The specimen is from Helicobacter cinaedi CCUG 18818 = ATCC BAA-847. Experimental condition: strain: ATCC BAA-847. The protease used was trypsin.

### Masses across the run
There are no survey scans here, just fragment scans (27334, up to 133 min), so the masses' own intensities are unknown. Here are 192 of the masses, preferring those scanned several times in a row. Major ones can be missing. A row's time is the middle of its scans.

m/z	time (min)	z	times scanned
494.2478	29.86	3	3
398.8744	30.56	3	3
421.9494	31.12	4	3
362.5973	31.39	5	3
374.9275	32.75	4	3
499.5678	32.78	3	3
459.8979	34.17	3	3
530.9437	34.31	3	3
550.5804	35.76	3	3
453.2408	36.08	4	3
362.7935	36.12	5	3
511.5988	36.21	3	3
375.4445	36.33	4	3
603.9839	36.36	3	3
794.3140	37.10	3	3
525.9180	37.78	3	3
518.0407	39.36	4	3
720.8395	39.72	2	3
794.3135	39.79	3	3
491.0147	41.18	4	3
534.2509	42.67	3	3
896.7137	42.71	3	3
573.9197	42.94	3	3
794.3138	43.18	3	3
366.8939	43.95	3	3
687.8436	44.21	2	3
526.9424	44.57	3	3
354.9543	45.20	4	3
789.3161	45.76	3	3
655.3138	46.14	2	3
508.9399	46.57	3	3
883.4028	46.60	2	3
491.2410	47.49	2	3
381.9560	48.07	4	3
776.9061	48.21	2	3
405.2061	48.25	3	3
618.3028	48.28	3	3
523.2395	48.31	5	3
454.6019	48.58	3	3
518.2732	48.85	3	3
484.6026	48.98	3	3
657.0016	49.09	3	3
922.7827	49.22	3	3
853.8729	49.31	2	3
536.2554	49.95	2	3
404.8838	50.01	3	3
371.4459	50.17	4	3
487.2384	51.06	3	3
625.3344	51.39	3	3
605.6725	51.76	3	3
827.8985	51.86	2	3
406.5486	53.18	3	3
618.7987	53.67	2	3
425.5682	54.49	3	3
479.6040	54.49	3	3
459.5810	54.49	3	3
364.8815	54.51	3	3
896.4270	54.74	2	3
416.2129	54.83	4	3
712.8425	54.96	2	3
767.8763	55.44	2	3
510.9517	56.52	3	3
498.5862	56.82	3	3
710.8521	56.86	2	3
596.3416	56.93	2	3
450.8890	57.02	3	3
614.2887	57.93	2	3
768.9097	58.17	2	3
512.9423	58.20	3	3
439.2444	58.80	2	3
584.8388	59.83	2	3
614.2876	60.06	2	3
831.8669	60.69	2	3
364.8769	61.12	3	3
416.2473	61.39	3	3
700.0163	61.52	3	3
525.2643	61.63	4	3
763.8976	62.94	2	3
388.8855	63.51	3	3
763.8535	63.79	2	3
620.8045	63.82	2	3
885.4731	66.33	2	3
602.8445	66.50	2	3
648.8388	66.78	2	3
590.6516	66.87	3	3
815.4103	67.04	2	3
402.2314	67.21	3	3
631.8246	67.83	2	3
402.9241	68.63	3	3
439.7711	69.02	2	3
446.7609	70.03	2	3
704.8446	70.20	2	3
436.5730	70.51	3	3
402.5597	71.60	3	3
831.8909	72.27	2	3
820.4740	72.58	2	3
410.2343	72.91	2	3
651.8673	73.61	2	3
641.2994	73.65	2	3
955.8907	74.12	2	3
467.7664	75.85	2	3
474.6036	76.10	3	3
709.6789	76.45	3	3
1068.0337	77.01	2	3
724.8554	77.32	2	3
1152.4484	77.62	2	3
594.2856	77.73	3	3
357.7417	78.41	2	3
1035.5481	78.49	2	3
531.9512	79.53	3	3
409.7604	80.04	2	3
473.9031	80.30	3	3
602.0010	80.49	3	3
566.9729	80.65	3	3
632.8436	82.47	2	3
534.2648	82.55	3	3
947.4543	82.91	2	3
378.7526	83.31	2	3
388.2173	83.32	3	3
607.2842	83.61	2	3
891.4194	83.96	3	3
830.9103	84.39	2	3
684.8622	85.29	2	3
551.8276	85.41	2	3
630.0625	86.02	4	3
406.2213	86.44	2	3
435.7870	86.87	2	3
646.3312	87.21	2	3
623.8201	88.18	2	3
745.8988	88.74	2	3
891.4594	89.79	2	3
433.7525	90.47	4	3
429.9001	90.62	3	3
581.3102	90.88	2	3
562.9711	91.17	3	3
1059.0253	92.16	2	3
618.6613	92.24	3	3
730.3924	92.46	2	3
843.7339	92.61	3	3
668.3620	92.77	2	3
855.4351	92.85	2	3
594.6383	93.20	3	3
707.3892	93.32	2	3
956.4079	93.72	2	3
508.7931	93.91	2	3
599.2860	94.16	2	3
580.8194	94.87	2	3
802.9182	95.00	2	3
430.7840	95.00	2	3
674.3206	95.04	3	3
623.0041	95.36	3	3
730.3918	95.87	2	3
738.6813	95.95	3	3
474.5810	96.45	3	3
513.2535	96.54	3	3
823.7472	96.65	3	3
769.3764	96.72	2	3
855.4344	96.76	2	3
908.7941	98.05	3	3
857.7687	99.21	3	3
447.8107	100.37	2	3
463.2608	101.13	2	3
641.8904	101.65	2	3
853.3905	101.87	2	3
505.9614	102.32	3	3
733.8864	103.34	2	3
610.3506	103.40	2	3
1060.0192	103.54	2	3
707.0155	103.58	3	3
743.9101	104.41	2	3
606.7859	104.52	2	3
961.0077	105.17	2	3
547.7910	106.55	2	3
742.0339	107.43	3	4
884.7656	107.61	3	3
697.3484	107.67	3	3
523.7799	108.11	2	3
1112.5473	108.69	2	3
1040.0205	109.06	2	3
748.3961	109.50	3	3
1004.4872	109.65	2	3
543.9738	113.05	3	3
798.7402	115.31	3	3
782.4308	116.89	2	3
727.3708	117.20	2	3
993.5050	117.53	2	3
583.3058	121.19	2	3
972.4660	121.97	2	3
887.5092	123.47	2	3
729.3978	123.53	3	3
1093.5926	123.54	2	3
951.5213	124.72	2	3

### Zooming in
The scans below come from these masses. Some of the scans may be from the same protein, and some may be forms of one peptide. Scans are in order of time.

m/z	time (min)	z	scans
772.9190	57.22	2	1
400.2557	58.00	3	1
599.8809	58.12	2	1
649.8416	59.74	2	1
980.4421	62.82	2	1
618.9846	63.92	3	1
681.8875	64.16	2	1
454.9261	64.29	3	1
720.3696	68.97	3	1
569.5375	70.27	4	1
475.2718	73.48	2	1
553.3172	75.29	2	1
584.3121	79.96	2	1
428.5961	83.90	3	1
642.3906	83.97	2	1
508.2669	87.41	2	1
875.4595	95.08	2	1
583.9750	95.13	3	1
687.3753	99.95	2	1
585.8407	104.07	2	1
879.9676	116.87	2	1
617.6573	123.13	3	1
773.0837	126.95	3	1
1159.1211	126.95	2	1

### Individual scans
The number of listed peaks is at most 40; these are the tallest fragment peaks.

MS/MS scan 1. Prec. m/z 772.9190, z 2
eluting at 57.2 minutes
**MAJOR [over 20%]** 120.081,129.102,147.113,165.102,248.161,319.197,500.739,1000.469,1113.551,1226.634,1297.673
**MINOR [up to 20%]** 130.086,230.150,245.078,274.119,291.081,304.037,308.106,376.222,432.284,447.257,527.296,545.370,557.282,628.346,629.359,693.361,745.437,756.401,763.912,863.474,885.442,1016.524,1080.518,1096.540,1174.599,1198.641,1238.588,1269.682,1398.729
ID: RQEITQEDILATK
Conf.: high, 99%
Annotated peaks: 129.102 y(1)-H2O; 130.086 y(1)-NH3; 147.113 y(1); 230.150 y(2)-H2O; 245.078 int ED; 248.161 y(2); 319.197 y(3); 432.284 y(4); 500.739 b(8)^2; 527.296 b(4); 545.370 y(5); 557.282 b(9)^2; 628.346 b(5); 756.401 b(6); 763.912 precursor-H2O^2; 885.442 b(7); 1000.469 b(8); 1096.540 b(9)-NH3; 1113.551 b(9); 1198.641 a(10); 1226.634 b(10); 1269.682 a(11); 1297.673 b(11); 1398.729 b(12)

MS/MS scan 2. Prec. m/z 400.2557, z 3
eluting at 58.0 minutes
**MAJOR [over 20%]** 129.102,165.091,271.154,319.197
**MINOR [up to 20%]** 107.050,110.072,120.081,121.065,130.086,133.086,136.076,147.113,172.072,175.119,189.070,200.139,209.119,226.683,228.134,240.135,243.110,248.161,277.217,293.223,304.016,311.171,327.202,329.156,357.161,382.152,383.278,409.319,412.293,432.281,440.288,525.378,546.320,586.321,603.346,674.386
ID: IKVALAGNIATK
Conf.: high, 99%
Annotated peaks: 129.102 y(1)-H2O; 130.086 y(1)-NH3; 147.113 y(1); 243.110 int AGN; 248.161 y(2); 319.197 y(3); 412.293 b(4); 432.281 y(4); 525.378 b(5); 546.320 y(5); 586.321 y(6)-NH3; 603.346 y(6); 674.386 y(7)

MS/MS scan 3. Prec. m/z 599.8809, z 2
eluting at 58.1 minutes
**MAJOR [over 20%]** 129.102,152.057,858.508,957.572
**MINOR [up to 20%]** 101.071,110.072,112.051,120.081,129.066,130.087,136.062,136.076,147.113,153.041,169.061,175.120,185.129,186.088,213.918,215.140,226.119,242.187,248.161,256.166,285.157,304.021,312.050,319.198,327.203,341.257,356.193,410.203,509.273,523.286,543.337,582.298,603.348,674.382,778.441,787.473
Same neutral mass as scan 2, at another charge and at about the same time. Shared peaks include that scan's y(1), y(2), y(3), y(6) and y(7).
ID: IKVALAGNIATK
Conf.: high, 99%
Annotated peaks: 129.102 y(1)-H2O; 130.087 y(1)-NH3; 147.113 y(1); 242.187 b(2); 248.161 y(2); 256.166 int ALA; 285.157 int GNI; 319.198 y(3); 341.257 b(3); 356.193 int LAGN; 543.337 y(11)^2; 603.348 y(6); 674.382 y(7); 787.473 y(8); 858.508 y(9); 957.572 y(10)

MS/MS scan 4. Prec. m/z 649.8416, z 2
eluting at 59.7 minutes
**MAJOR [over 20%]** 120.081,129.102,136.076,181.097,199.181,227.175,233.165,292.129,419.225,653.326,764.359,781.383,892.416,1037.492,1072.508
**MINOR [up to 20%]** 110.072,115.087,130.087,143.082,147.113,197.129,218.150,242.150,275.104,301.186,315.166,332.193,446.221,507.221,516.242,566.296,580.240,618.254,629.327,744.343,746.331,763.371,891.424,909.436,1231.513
ID: LIYQQSFSNAK
Conf.: high, 99%
Annotated peaks: 120.081 F immonium; 129.102 y(1)-H2O; 130.087 y(1)-NH3; 136.076 Y immonium; 147.113 y(1); 199.181 a(2); 218.150 y(2); 227.175 b(2); 292.129 int YQ; 315.166 y(3)-NH3; 332.193 y(3); 419.225 y(4); 446.221 y(8)-H2O^2; 507.221 int YQQS; 566.296 y(5); 629.327 b(5)-NH3; 653.326 y(6); 763.371 y(7)-H2O; 764.359 y(7)-NH3; 781.383 y(7); 891.424 y(8)-H2O; 892.416 y(8)-NH3; 909.436 y(8); 1072.508 y(9)

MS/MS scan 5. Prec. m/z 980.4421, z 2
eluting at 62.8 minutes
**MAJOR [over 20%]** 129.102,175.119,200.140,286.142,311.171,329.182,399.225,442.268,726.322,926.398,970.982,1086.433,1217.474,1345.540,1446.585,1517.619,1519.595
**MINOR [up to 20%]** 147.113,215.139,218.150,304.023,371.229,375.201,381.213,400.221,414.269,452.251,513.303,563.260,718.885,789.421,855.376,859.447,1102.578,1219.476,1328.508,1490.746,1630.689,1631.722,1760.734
ID: AKEIATQMC[+57.0215]AEYGMAER with an M+1 precursor
Conf.: high, 99%
Annotated peaks: 175.119 y(1); 200.140 b(2); 311.171 b(3)-H2O; 329.182 b(3); 371.229 int KEI; 375.201 y(3); 414.269 a(4); 442.268 b(4); 513.303 b(5); 563.260 y(5); 726.322 y(6); 855.376 y(7); 926.398 y(8); 1086.433 y(9); 1217.474 y(10); 1328.508 y(11)-NH3; 1345.540 y(11); 1446.585 y(12); 1517.619 y(13); 1630.689 y(14)

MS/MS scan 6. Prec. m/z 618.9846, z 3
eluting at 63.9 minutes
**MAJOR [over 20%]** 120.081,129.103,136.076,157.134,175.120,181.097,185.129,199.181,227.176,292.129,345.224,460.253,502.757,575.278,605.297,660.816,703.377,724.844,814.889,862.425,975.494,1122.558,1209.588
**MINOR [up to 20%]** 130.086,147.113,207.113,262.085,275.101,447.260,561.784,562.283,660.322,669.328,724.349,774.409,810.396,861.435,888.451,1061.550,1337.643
Relative to scan 4, this peptide measures about 556.26 Da heavier. Recurring here: that scan's b(2). Shifted by that mass: that scan's y(1) to 703.377 (y(6) here), y(2) to 774.409 (y(7) here), y(3) to 888.451 (y(8) here), y(4) to 975.494 (y(9) here), y(5) to 1122.558 (y(10) here).
ID: LIYQQSFSNAKDDVAR
Conf.: high, 99%
Annotated peaks: 120.081 F immonium; 136.076 Y immonium; 175.120 y(1); 199.181 a(2); 227.176 b(2); 292.129 int YQ; 345.224 y(3); 460.253 y(4); 561.784 y(10)^2; 562.283 y(10)^2+i; 575.278 y(5); 605.297 y(11)^2; 660.322 y(12)-H2O^2; 660.816 y(12)-NH3^2; 669.328 y(12)^2; 703.377 y(6); 724.349 y(13)-H2O^2; 724.844 y(13)-NH3^2; 774.409 y(7); 814.889 y(14)^2; 862.425 y(15)-H2O^2; 888.451 y(8); 975.494 y(9); 1122.558 y(10); 1209.588 y(11); 1337.643 y(12)

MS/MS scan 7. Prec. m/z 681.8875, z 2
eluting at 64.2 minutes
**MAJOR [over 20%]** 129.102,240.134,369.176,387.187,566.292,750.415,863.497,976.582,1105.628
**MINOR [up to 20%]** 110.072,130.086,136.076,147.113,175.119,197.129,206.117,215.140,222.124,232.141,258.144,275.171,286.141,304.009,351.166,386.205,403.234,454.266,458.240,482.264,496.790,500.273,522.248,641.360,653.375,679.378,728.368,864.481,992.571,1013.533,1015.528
ID: EKEILAIYQGAK
Conf.: high, 99%
Annotated peaks: 129.102 y(1)-H2O; 130.086 y(1)-NH3; 136.076 Y immonium; 147.113 y(1); 240.134 b(2)-H2O; 258.144 b(2); 275.171 y(3); 369.176 b(3)-H2O; 386.205 y(4)-NH3; 387.187 b(3); 403.234 y(4); 482.264 b(4)-H2O; 500.273 b(4); 566.292 y(5); 679.378 y(6); 750.415 y(7); 863.497 y(8); 976.582 y(9); 1105.628 y(10)

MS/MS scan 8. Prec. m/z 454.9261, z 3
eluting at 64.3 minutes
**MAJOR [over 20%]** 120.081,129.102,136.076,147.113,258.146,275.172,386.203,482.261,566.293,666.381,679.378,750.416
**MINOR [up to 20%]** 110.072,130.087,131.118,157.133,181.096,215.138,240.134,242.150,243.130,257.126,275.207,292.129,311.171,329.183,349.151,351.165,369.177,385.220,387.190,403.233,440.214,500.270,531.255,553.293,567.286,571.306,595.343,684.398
Same neutral mass as scan 7, in a different charge state and at about the same time. The peaks in common include scan 7's b(3), b(4), y(1), y(3), y(4), y(5), y(6) and y(7).
ID: EKEILAIYQGAK
Conf.: high, 99%
Annotated peaks: 129.102 y(1)-H2O; 130.087 y(1)-NH3; 136.076 Y immonium; 147.113 y(1); 240.134 b(2)-H2O; 257.126 int QGA; 258.146 b(2); 275.172 y(3); 292.129 int YQ; 349.151 int YQG; 369.177 b(3)-H2O; 385.220 y(4)-H2O; 386.203 y(4)-NH3; 387.190 b(3); 403.233 y(4); 482.261 b(4)-H2O; 500.270 b(4); 566.293 y(5); 595.343 b(5)-H2O; 666.381 b(6)-H2O; 679.378 y(6); 684.398 b(6); 750.416 y(7)

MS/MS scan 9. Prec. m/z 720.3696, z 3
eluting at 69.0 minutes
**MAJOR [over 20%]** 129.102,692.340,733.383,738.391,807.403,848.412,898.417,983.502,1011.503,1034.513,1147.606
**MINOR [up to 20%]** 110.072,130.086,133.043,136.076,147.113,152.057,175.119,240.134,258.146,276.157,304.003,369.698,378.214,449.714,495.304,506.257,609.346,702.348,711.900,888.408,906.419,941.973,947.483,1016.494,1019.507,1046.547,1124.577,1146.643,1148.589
ID: GRAPINEC[+57.0215]LISVDSVRDEK with an M+1 precursor
Conf.: high, 99%
Annotated peaks: 129.102 y(1)-H2O; 130.086 y(1)-NH3; 133.043 C(cam) immonium; 147.113 y(1); 258.146 y(2)-H2O; 276.157 y(2); 369.698 b(7)^2; 449.714 b(8)^2; 495.304 b(5); 506.257 b(9)^2; 609.346 b(6); 702.348 y(12)-NH3^2; 733.383 y(6); 738.391 b(7); 848.412 y(7); 898.417 b(8); 941.973 b(17)^2; 947.483 y(8); 1011.503 b(9); 1016.494 y(9)-H2O; 1034.513 y(9); 1124.577 b(10); 1147.606 y(10)

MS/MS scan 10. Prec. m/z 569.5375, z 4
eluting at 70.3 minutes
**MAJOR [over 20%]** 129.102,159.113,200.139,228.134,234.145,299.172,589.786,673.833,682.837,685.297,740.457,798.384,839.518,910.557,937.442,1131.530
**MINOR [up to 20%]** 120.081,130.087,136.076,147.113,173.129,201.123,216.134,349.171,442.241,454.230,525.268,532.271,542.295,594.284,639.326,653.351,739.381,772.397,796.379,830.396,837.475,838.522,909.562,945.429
ID: APINEC[+57.0215]LISVDSVRDEKDSK
Conf.: high, 99%
Annotated peaks: 129.102 y(1)-H2O; 130.087 y(1)-NH3; 147.113 y(1); 173.129 int IS-CO; 200.139 int IN-CO; 201.123 int IS; 216.134 y(2)-H2O; 228.134 int IN; 234.145 y(2); 349.171 y(3); 454.230 int PINE; 525.268 b(5); 532.271 y(9)^2; 589.786 y(10)^2; 639.326 y(11)^2; 673.833 y(12)-H2O^2; 682.837 y(12)^2; 685.297 b(6); 739.381 y(13)^2; 798.384 b(7)

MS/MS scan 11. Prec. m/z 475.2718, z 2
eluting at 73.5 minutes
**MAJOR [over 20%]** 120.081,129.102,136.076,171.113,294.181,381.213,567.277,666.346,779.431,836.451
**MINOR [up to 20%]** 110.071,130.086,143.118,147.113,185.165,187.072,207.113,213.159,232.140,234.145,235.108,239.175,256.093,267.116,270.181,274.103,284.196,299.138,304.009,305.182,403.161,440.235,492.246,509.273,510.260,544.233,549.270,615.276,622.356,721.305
ID: IGLVGESFK
Conf.: high, 99%
Annotated peaks: 120.081 F immonium; 129.102 y(1)-H2O; 130.086 y(1)-NH3; 143.118 a(2); 147.113 y(1); 171.113 b(2); 185.165 int LV-CO; 187.072 int GE; 207.113 int SF-CO; 213.159 int LV; 235.108 int SF; 256.093 int GES-H2O; 270.181 int GLV; 274.103 int GES; 284.196 b(3); 294.181 y(2); 381.213 y(3); 492.246 y(4)-H2O; 510.260 y(4); 549.270 y(5)-H2O; 567.277 y(5); 666.346 y(6); 779.431 y(7); 836.451 y(8)

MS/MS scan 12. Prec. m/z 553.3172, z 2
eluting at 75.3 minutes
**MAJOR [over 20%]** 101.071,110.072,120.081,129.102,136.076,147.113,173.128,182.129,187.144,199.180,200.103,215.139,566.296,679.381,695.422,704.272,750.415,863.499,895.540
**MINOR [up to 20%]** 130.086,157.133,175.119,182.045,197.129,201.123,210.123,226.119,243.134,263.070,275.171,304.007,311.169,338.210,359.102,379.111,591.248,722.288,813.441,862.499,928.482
Against scan 8, this peptide measures about 257.14 Da lighter. The peaks in common include that scan's y(1), y(3), y(5), y(6) and y(7). Moved by the same mass: scan 8's b(4) to 243.134 (b(2) here).
ID: EILAIYQGAK
Conf.: high, 99%
Annotated peaks: 101.071 Q immonium; 129.102 y(1)-H2O; 130.086 y(1)-NH3; 136.076 Y immonium; 147.113 y(1); 201.123 y(2)-NH3; 215.139 a(2); 243.134 b(2); 275.171 y(3); 338.210 b(3)-H2O; 566.296 y(5); 679.381 y(6); 750.415 y(7); 863.499 y(8)

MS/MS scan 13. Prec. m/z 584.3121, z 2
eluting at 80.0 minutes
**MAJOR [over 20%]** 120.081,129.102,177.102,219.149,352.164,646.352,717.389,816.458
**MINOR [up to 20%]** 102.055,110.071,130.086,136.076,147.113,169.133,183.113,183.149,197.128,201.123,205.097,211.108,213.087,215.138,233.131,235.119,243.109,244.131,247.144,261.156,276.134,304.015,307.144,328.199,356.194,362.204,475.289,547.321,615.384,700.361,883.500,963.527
ID: GFFVAGNITNK
Conf.: high, 99%
Annotated peaks: 120.081 F immonium; 129.102 y(1)-H2O; 130.086 y(1)-NH3; 147.113 y(1); 177.102 a(2); 197.128 int IT-H2O; 205.097 b(2); 215.138 int IT; 219.149 int FV-CO; 243.109 int AGN; 244.131 y(2)-NH3; 247.144 int FV; 261.156 y(2); 352.164 b(3); 356.194 int AGNI; 362.204 y(3); 475.289 y(4); 646.352 y(6); 700.361 y(7)-NH3; 717.389 y(7); 816.458 y(8); 963.527 y(9)

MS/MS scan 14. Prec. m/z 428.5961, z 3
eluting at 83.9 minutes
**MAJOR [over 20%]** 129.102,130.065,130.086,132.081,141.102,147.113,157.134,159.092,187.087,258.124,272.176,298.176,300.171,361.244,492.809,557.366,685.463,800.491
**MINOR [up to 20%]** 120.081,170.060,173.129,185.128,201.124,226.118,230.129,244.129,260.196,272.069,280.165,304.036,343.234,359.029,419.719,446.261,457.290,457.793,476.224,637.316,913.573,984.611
ID: LWALDKPVTIK
Conf.: high, 99%
Annotated peaks: 129.102 y(1)-H2O; 130.086 y(1)-NH3; 147.113 y(1); 157.134 int AL-CO; 159.092 W immonium; 173.129 int VT-CO; 185.128 int AL; 201.124 int VT; 230.129 int WA-CO; 244.129 int DK; 258.124 int WA; 260.196 y(2); 272.176 a(2); 280.165 int PVT-H2O; 298.176 int PVT; 300.171 b(2); 343.234 y(6)^2; 361.244 y(3); 457.290 y(8)^2; 457.793 y(8)^2+i; 492.809 y(9)^2; 557.366 y(5); 685.463 y(6); 800.491 y(7); 913.573 y(8); 984.611 y(9)

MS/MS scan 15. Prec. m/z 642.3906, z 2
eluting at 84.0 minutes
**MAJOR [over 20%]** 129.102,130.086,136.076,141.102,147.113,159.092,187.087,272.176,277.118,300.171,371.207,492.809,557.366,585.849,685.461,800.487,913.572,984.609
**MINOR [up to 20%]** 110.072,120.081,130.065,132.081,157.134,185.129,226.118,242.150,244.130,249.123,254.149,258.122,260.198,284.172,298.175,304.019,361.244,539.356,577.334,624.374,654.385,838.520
The same neutral mass as scan 14, at another charge and at about the same time. The peaks in common include that scan's y(2), y(3), y(5), y(6), y(7), y(8), y(9) and y(9)^2.
ID: LWALDKPVTIK
Conf.: high, 99%
Annotated peaks: 129.102 y(1)-H2O; 130.086 y(1)-NH3; 147.113 y(1); 157.134 int AL-CO; 159.092 W immonium; 185.129 int AL; 244.130 int DK; 258.122 int WA; 260.198 y(2); 272.176 a(2); 298.175 int PVT; 300.171 b(2); 361.244 y(3); 371.207 b(3); 492.809 y(9)^2; 539.356 y(5)-H2O; 557.366 y(5); 577.334 y(10)-NH3^2; 585.849 y(10)^2; 685.461 y(6); 800.487 y(7); 913.572 y(8); 984.609 y(9)

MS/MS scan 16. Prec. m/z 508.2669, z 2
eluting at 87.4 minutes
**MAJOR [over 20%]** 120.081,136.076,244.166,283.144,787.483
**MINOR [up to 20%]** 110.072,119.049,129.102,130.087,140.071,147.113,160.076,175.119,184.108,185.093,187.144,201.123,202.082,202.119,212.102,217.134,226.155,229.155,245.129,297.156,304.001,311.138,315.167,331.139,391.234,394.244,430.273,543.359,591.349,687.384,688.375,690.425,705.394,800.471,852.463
ID: YFNSIFPK
Conf.: high, 99%
Annotated peaks: 120.081 F immonium; 129.102 y(1)-H2O; 130.087 y(1)-NH3; 136.076 Y immonium; 147.113 y(1); 201.123 int SI; 202.082 int NS; 217.134 int FP-CO; 226.155 y(2)-H2O; 244.166 y(2); 245.129 int FP; 283.144 a(2); 297.156 int NSI-H2O; 311.138 b(2); 315.167 int NSI; 391.234 y(3); 591.349 y(5); 687.384 y(6)-H2O; 705.394 y(6); 852.463 y(7)

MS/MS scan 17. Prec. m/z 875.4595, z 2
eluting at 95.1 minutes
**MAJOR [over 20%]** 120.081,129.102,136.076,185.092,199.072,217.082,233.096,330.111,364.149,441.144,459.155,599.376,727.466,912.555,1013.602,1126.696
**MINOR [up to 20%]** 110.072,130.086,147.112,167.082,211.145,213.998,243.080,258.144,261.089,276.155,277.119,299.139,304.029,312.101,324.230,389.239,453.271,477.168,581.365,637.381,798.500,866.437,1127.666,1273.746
ID: EMSEFLTNAKPLLEK
Conf.: high, 99%
Annotated peaks: 120.081 F immonium; 129.102 y(1)-H2O; 130.086 y(1)-NH3; 147.112 y(1); 199.072 int SE-H2O; 211.145 int PL; 217.082 int SE; 233.096 a(2); 243.080 b(2)-H2O; 258.144 y(2)-H2O; 261.089 b(2); 276.155 y(2); 277.119 int EF; 324.230 int PLL; 330.111 b(3)-H2O; 364.149 int SEF; 389.239 y(3); 453.271 int PLLE; 459.155 b(4)-H2O; 477.168 b(4); 581.365 y(5)-H2O; 599.376 y(5); 637.381 y(11)^2; 727.466 y(6); 798.500 y(7); 866.437 precursor-H2O^2; 912.555 y(8); 1013.602 y(9); 1126.696 y(10); 1273.746 y(11)

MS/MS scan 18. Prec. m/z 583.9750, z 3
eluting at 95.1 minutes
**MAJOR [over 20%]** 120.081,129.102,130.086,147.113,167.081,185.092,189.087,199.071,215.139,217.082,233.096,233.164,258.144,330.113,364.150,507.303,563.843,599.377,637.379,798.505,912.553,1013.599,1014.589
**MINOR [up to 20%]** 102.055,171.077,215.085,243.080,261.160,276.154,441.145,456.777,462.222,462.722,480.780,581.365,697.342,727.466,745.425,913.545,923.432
Same neutral mass as scan 17, at another charge and at about the same time. Recurring here: scan 17's y(1), y(2), y(5), y(6), y(7), y(8), y(9) and y(11)^2.
ID: EMSEFLTNAKPLLEK
Conf.: high, 99%
Annotated peaks: 102.055 a(1); 120.081 F immonium; 129.102 y(1)-H2O; 130.086 y(1)-NH3; 147.113 y(1); 189.087 int SE-CO; 199.071 int SE-H2O; 215.139 int LT; 217.082 int SE; 233.096 a(2); 233.164 int FL-CO; 243.080 b(2)-H2O; 258.144 y(2)-H2O; 261.160 int FL; 276.154 y(2); 330.113 b(3)-H2O; 364.150 int SEF; 456.777 y(8)^2; 507.303 y(9)^2; 563.843 y(10)^2; 581.365 y(5)-H2O; 599.377 y(5); 637.379 y(11)^2; 727.466 y(6); 745.425 y(13)^2; 798.505 y(7); 912.553 y(8); 1013.599 y(9)

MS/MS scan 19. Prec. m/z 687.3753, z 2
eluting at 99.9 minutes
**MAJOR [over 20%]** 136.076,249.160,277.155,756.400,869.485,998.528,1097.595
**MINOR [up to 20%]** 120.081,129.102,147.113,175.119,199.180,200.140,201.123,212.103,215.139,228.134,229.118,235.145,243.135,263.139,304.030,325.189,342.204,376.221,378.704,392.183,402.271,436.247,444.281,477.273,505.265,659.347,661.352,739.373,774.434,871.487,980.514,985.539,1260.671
ID: IYVELPNLQER
Conf.: high, 99%
Annotated peaks: 136.076 Y immonium; 175.119 y(1); 200.140 int NL-CO; 201.123 int VE-CO; 212.103 int PN; 215.139 int EL-CO; 228.134 int NL; 229.118 int VE; 235.145 int YV-CO; 243.135 int EL; 249.160 a(2); 263.139 int YV; 277.155 b(2); 325.189 int LPN; 342.204 int VEL; 376.221 b(3); 378.704 y(6)^2; 392.183 int YVE; 477.273 a(4); 505.265 b(4); 659.347 y(5); 739.373 y(6)-NH3; 756.400 y(6); 869.485 y(7); 980.514 y(8)-H2O; 998.528 y(8); 1097.595 y(9)

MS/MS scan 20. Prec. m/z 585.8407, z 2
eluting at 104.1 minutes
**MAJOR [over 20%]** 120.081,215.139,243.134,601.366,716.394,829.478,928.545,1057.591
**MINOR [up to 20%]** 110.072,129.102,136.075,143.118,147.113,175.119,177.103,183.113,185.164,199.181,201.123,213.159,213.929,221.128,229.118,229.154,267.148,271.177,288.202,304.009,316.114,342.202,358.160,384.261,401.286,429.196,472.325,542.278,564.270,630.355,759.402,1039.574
ID: IEVLDEALLR
Conf.: high, 99%
Annotated peaks: 175.119 y(1); 185.164 int VL-CO; 201.123 int EV-CO; 213.159 int VL; 215.139 a(2); 229.118 int EV; 243.134 b(2); 271.177 y(2)-NH3; 288.202 y(2); 316.114 int DEA; 342.202 b(3); 358.160 int LDE; 384.261 y(3)-NH3; 401.286 y(3); 429.196 int LDEA; 472.325 y(4); 601.366 y(5); 716.394 y(6); 829.478 y(7); 928.545 y(8); 1039.574 y(9)-H2O; 1057.591 y(9)

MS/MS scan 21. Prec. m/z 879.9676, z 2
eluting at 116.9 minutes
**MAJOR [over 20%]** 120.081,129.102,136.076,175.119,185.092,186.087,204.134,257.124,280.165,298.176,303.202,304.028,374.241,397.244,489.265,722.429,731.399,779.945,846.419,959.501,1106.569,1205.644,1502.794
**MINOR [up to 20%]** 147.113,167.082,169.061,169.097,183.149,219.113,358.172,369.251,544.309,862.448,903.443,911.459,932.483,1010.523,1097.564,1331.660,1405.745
ID: ANAPSIVFIDEIDAVGK
Conf.: high, 99%
Annotated peaks: 120.081 F immonium; 129.102 y(1)-H2O; 147.113 y(1); 167.082 int PS-H2O; 169.061 b(2)-NH3; 169.097 int AP; 185.092 int PS; 186.087 b(2); 204.134 y(2); 257.124 b(3); 280.165 int PSI-H2O; 298.176 int PSI; 303.202 y(3); 374.241 y(4); 397.244 int PSIV; 489.265 y(5); 544.309 int PSIVF; 731.399 y(7); 846.419 y(8); 959.501 y(9); 1010.523 b(10)-H2O; 1106.569 y(10); 1205.644 y(11); 1405.745 y(13); 1502.794 y(14)

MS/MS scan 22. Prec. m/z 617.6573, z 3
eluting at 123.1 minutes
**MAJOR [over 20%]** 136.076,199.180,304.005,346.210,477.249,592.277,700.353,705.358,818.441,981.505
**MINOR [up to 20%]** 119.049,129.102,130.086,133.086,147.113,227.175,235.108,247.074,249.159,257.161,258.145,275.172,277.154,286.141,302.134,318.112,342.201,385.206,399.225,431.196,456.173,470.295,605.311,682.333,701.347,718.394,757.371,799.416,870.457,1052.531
ID: LLGDVSDVAYILDMAQK
Conf.: high, 99%
Annotated peaks: 129.102 y(1)-H2O; 130.086 y(1)-NH3; 136.076 Y immonium; 147.113 y(1); 199.180 a(2); 227.175 b(2); 235.108 int AY; 247.074 int DM; 249.159 int YI-CO; 257.161 y(2)-H2O; 258.145 y(2)-NH3; 275.172 y(2); 277.154 int YI; 286.141 int LGD; 302.134 int DVS; 318.112 int DMA; 342.201 int ILD; 346.210 y(3); 385.206 int LGDV; 399.225 b(4); 431.196 int LDMA; 477.249 y(4); 592.277 y(5); 682.333 b(7)-H2O; 700.353 b(7); 705.358 y(6); 799.416 b(8); 818.441 y(7); 870.457 b(9); 981.505 y(8); 1052.531 y(9)

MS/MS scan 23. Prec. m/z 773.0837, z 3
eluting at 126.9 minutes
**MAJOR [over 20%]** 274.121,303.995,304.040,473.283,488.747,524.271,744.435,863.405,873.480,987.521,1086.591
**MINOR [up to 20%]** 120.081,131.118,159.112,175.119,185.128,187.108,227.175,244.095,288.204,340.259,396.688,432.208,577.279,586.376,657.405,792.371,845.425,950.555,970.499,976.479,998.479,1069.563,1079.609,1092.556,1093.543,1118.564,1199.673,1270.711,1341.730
ID: LC[+57.0215]VGFSGAALAALVNESALNALR
Conf.: high, 99%
Annotated peaks: 120.081 F immonium; 175.119 y(1); 185.128 int AL; 244.095 int NE; 274.121 b(2); 288.204 y(2); 473.283 y(4); 577.279 b(5); 657.405 y(6); 744.435 y(7); 792.371 b(8); 863.405 b(9); 873.480 y(8); 970.499 y(9)-NH3; 987.521 y(9); 1069.563 y(10)-NH3; 1086.591 y(10); 1118.564 b(12); 1199.673 y(11); 1270.711 y(12)

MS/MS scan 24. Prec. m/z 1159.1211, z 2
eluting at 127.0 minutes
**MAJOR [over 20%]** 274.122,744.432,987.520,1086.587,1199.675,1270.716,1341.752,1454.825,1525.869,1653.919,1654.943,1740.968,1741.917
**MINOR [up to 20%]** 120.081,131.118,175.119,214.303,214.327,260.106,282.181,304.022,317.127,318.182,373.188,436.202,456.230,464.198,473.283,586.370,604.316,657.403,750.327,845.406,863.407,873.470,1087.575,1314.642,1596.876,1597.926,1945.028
Same neutral mass as scan 23, in a different charge state and at about the same time. Recurring here: scan 23's y(4), y(6), y(7), y(8), y(9), y(10), y(11) and y(12).
ID: LC[+57.0215]VGFSGAALAALVNESALNALR
Conf.: high, 99%
Annotated peaks: 120.081 F immonium; 175.119 y(1); 260.106 int C[+57.0215]V; 274.122 b(2); 317.127 int C[+57.0215]VG; 373.188 b(3); 464.198 int C[+57.0215]VGF; 473.283 y(4); 586.370 y(5); 657.403 y(6); 744.432 y(7); 845.406 b(9)-H2O; 863.407 b(9); 873.470 y(8); 987.520 y(9); 1086.587 y(10); 1199.675 y(11); 1270.716 y(12); 1341.752 y(13); 1454.825 y(14); 1525.869 y(15); 1596.876 y(16); 1653.919 y(17); 1740.968 y(18); 1945.028 y(20)

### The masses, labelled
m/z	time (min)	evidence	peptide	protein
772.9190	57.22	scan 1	RQEITQEDILATK	ATP-dependent metallopeptidase HflB (A0AAI8MNX5)
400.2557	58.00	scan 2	IKVALAGNIATK	ATP-dependent metallopeptidase HflB (A0AAI8MNX5)
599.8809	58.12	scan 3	IKVALAGNIATK	ATP-dependent metallopeptidase HflB (A0AAI8MNX5)
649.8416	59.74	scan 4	LIYQQSFSNAK	ATP-dependent metallopeptidase HflB (A0AAI8MNX5)
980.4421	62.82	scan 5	AKEIATQMC[+57.0215]AEYGMAER with an M+1 precursor	ATP-dependent metallopeptidase HflB (A0AAI8MNX5)
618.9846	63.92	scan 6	LIYQQSFSNAKDDVAR	ATP-dependent metallopeptidase HflB (A0AAI8MNX5)
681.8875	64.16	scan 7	EKEILAIYQGAK	ATP-dependent metallopeptidase HflB (A0AAI8MNX5)
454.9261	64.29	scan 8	EKEILAIYQGAK	ATP-dependent metallopeptidase HflB (A0AAI8MNX5)
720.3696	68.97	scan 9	GRAPINEC[+57.0215]LISVDSVRDEK with an M+1 precursor	DUF2393 domain-containing protein (A0AAI8MN66)
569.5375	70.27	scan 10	APINEC[+57.0215]LISVDSVRDEKDSK	DUF2393 domain-containing protein (A0AAI8MN66)
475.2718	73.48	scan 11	IGLVGESFK	ATP-dependent metallopeptidase HflB (A0AAI8MNX5)
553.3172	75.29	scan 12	EILAIYQGAK	ATP-dependent metallopeptidase HflB (A0AAI8MNX5)
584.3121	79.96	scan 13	GFFVAGNITNK	DUF2393 domain-containing protein (A0AAI8MN66)
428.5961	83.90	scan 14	LWALDKPVTIK	ATP-dependent metallopeptidase HflB (A0AAI8MNX5)
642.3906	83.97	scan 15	LWALDKPVTIK	ATP-dependent metallopeptidase HflB (A0AAI8MNX5)
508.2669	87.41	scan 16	YFNSIFPK	DUF2393 domain-containing protein (A0AAI8MN66)
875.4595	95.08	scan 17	EMSEFLTNAKPLLEK	ATP-dependent metallopeptidase HflB (A0AAI8MNX5)
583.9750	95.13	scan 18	EMSEFLTNAKPLLEK	ATP-dependent metallopeptidase HflB (A0AAI8MNX5)
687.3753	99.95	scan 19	IYVELPNLQER	ATP-dependent metallopeptidase HflB (A0AAI8MNX5)
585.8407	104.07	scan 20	IEVLDEALLR	ATP-dependent metallopeptidase HflB (A0AAI8MNX5)
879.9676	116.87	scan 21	ANAPSIVFIDEIDAVGK	ATP-dependent metallopeptidase HflB (A0AAI8MNX5)
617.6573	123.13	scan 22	LLGDVSDVAYILDMAQK	ATP-dependent metallopeptidase HflB (A0AAI8MNX5)
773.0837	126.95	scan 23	LC[+57.0215]VGFSGAALAALVNESALNALR	ATP-dependent metallopeptidase HflB (A0AAI8MNX5)
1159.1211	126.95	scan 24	LC[+57.0215]VGFSGAALAALVNESALNALR	ATP-dependent metallopeptidase HflB (A0AAI8MNX5)

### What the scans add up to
- Scans 1, 2, 3, 4, 5, 6, 7, 8, 11, 12, 14, 15, 17, 18, 19, 20, 21, 22, 23 and 24: 15 peptides of ATP-dependent metallopeptidase HflB (ftsH_1, A0AAI8MNX5). These scans cover residues 77-87, 252-268, 307-316, 324-334, 357-379, 382-394, 411-422, 436-444 and 460-536 of its 560 residues.
- Scans 9, 10, 13 and 16: 4 peptides of DUF2393 domain-containing protein (HCBAA847_1356, A0AAI8MN66). These scans cover residues 92-124 and 128-135 of its 229 residues.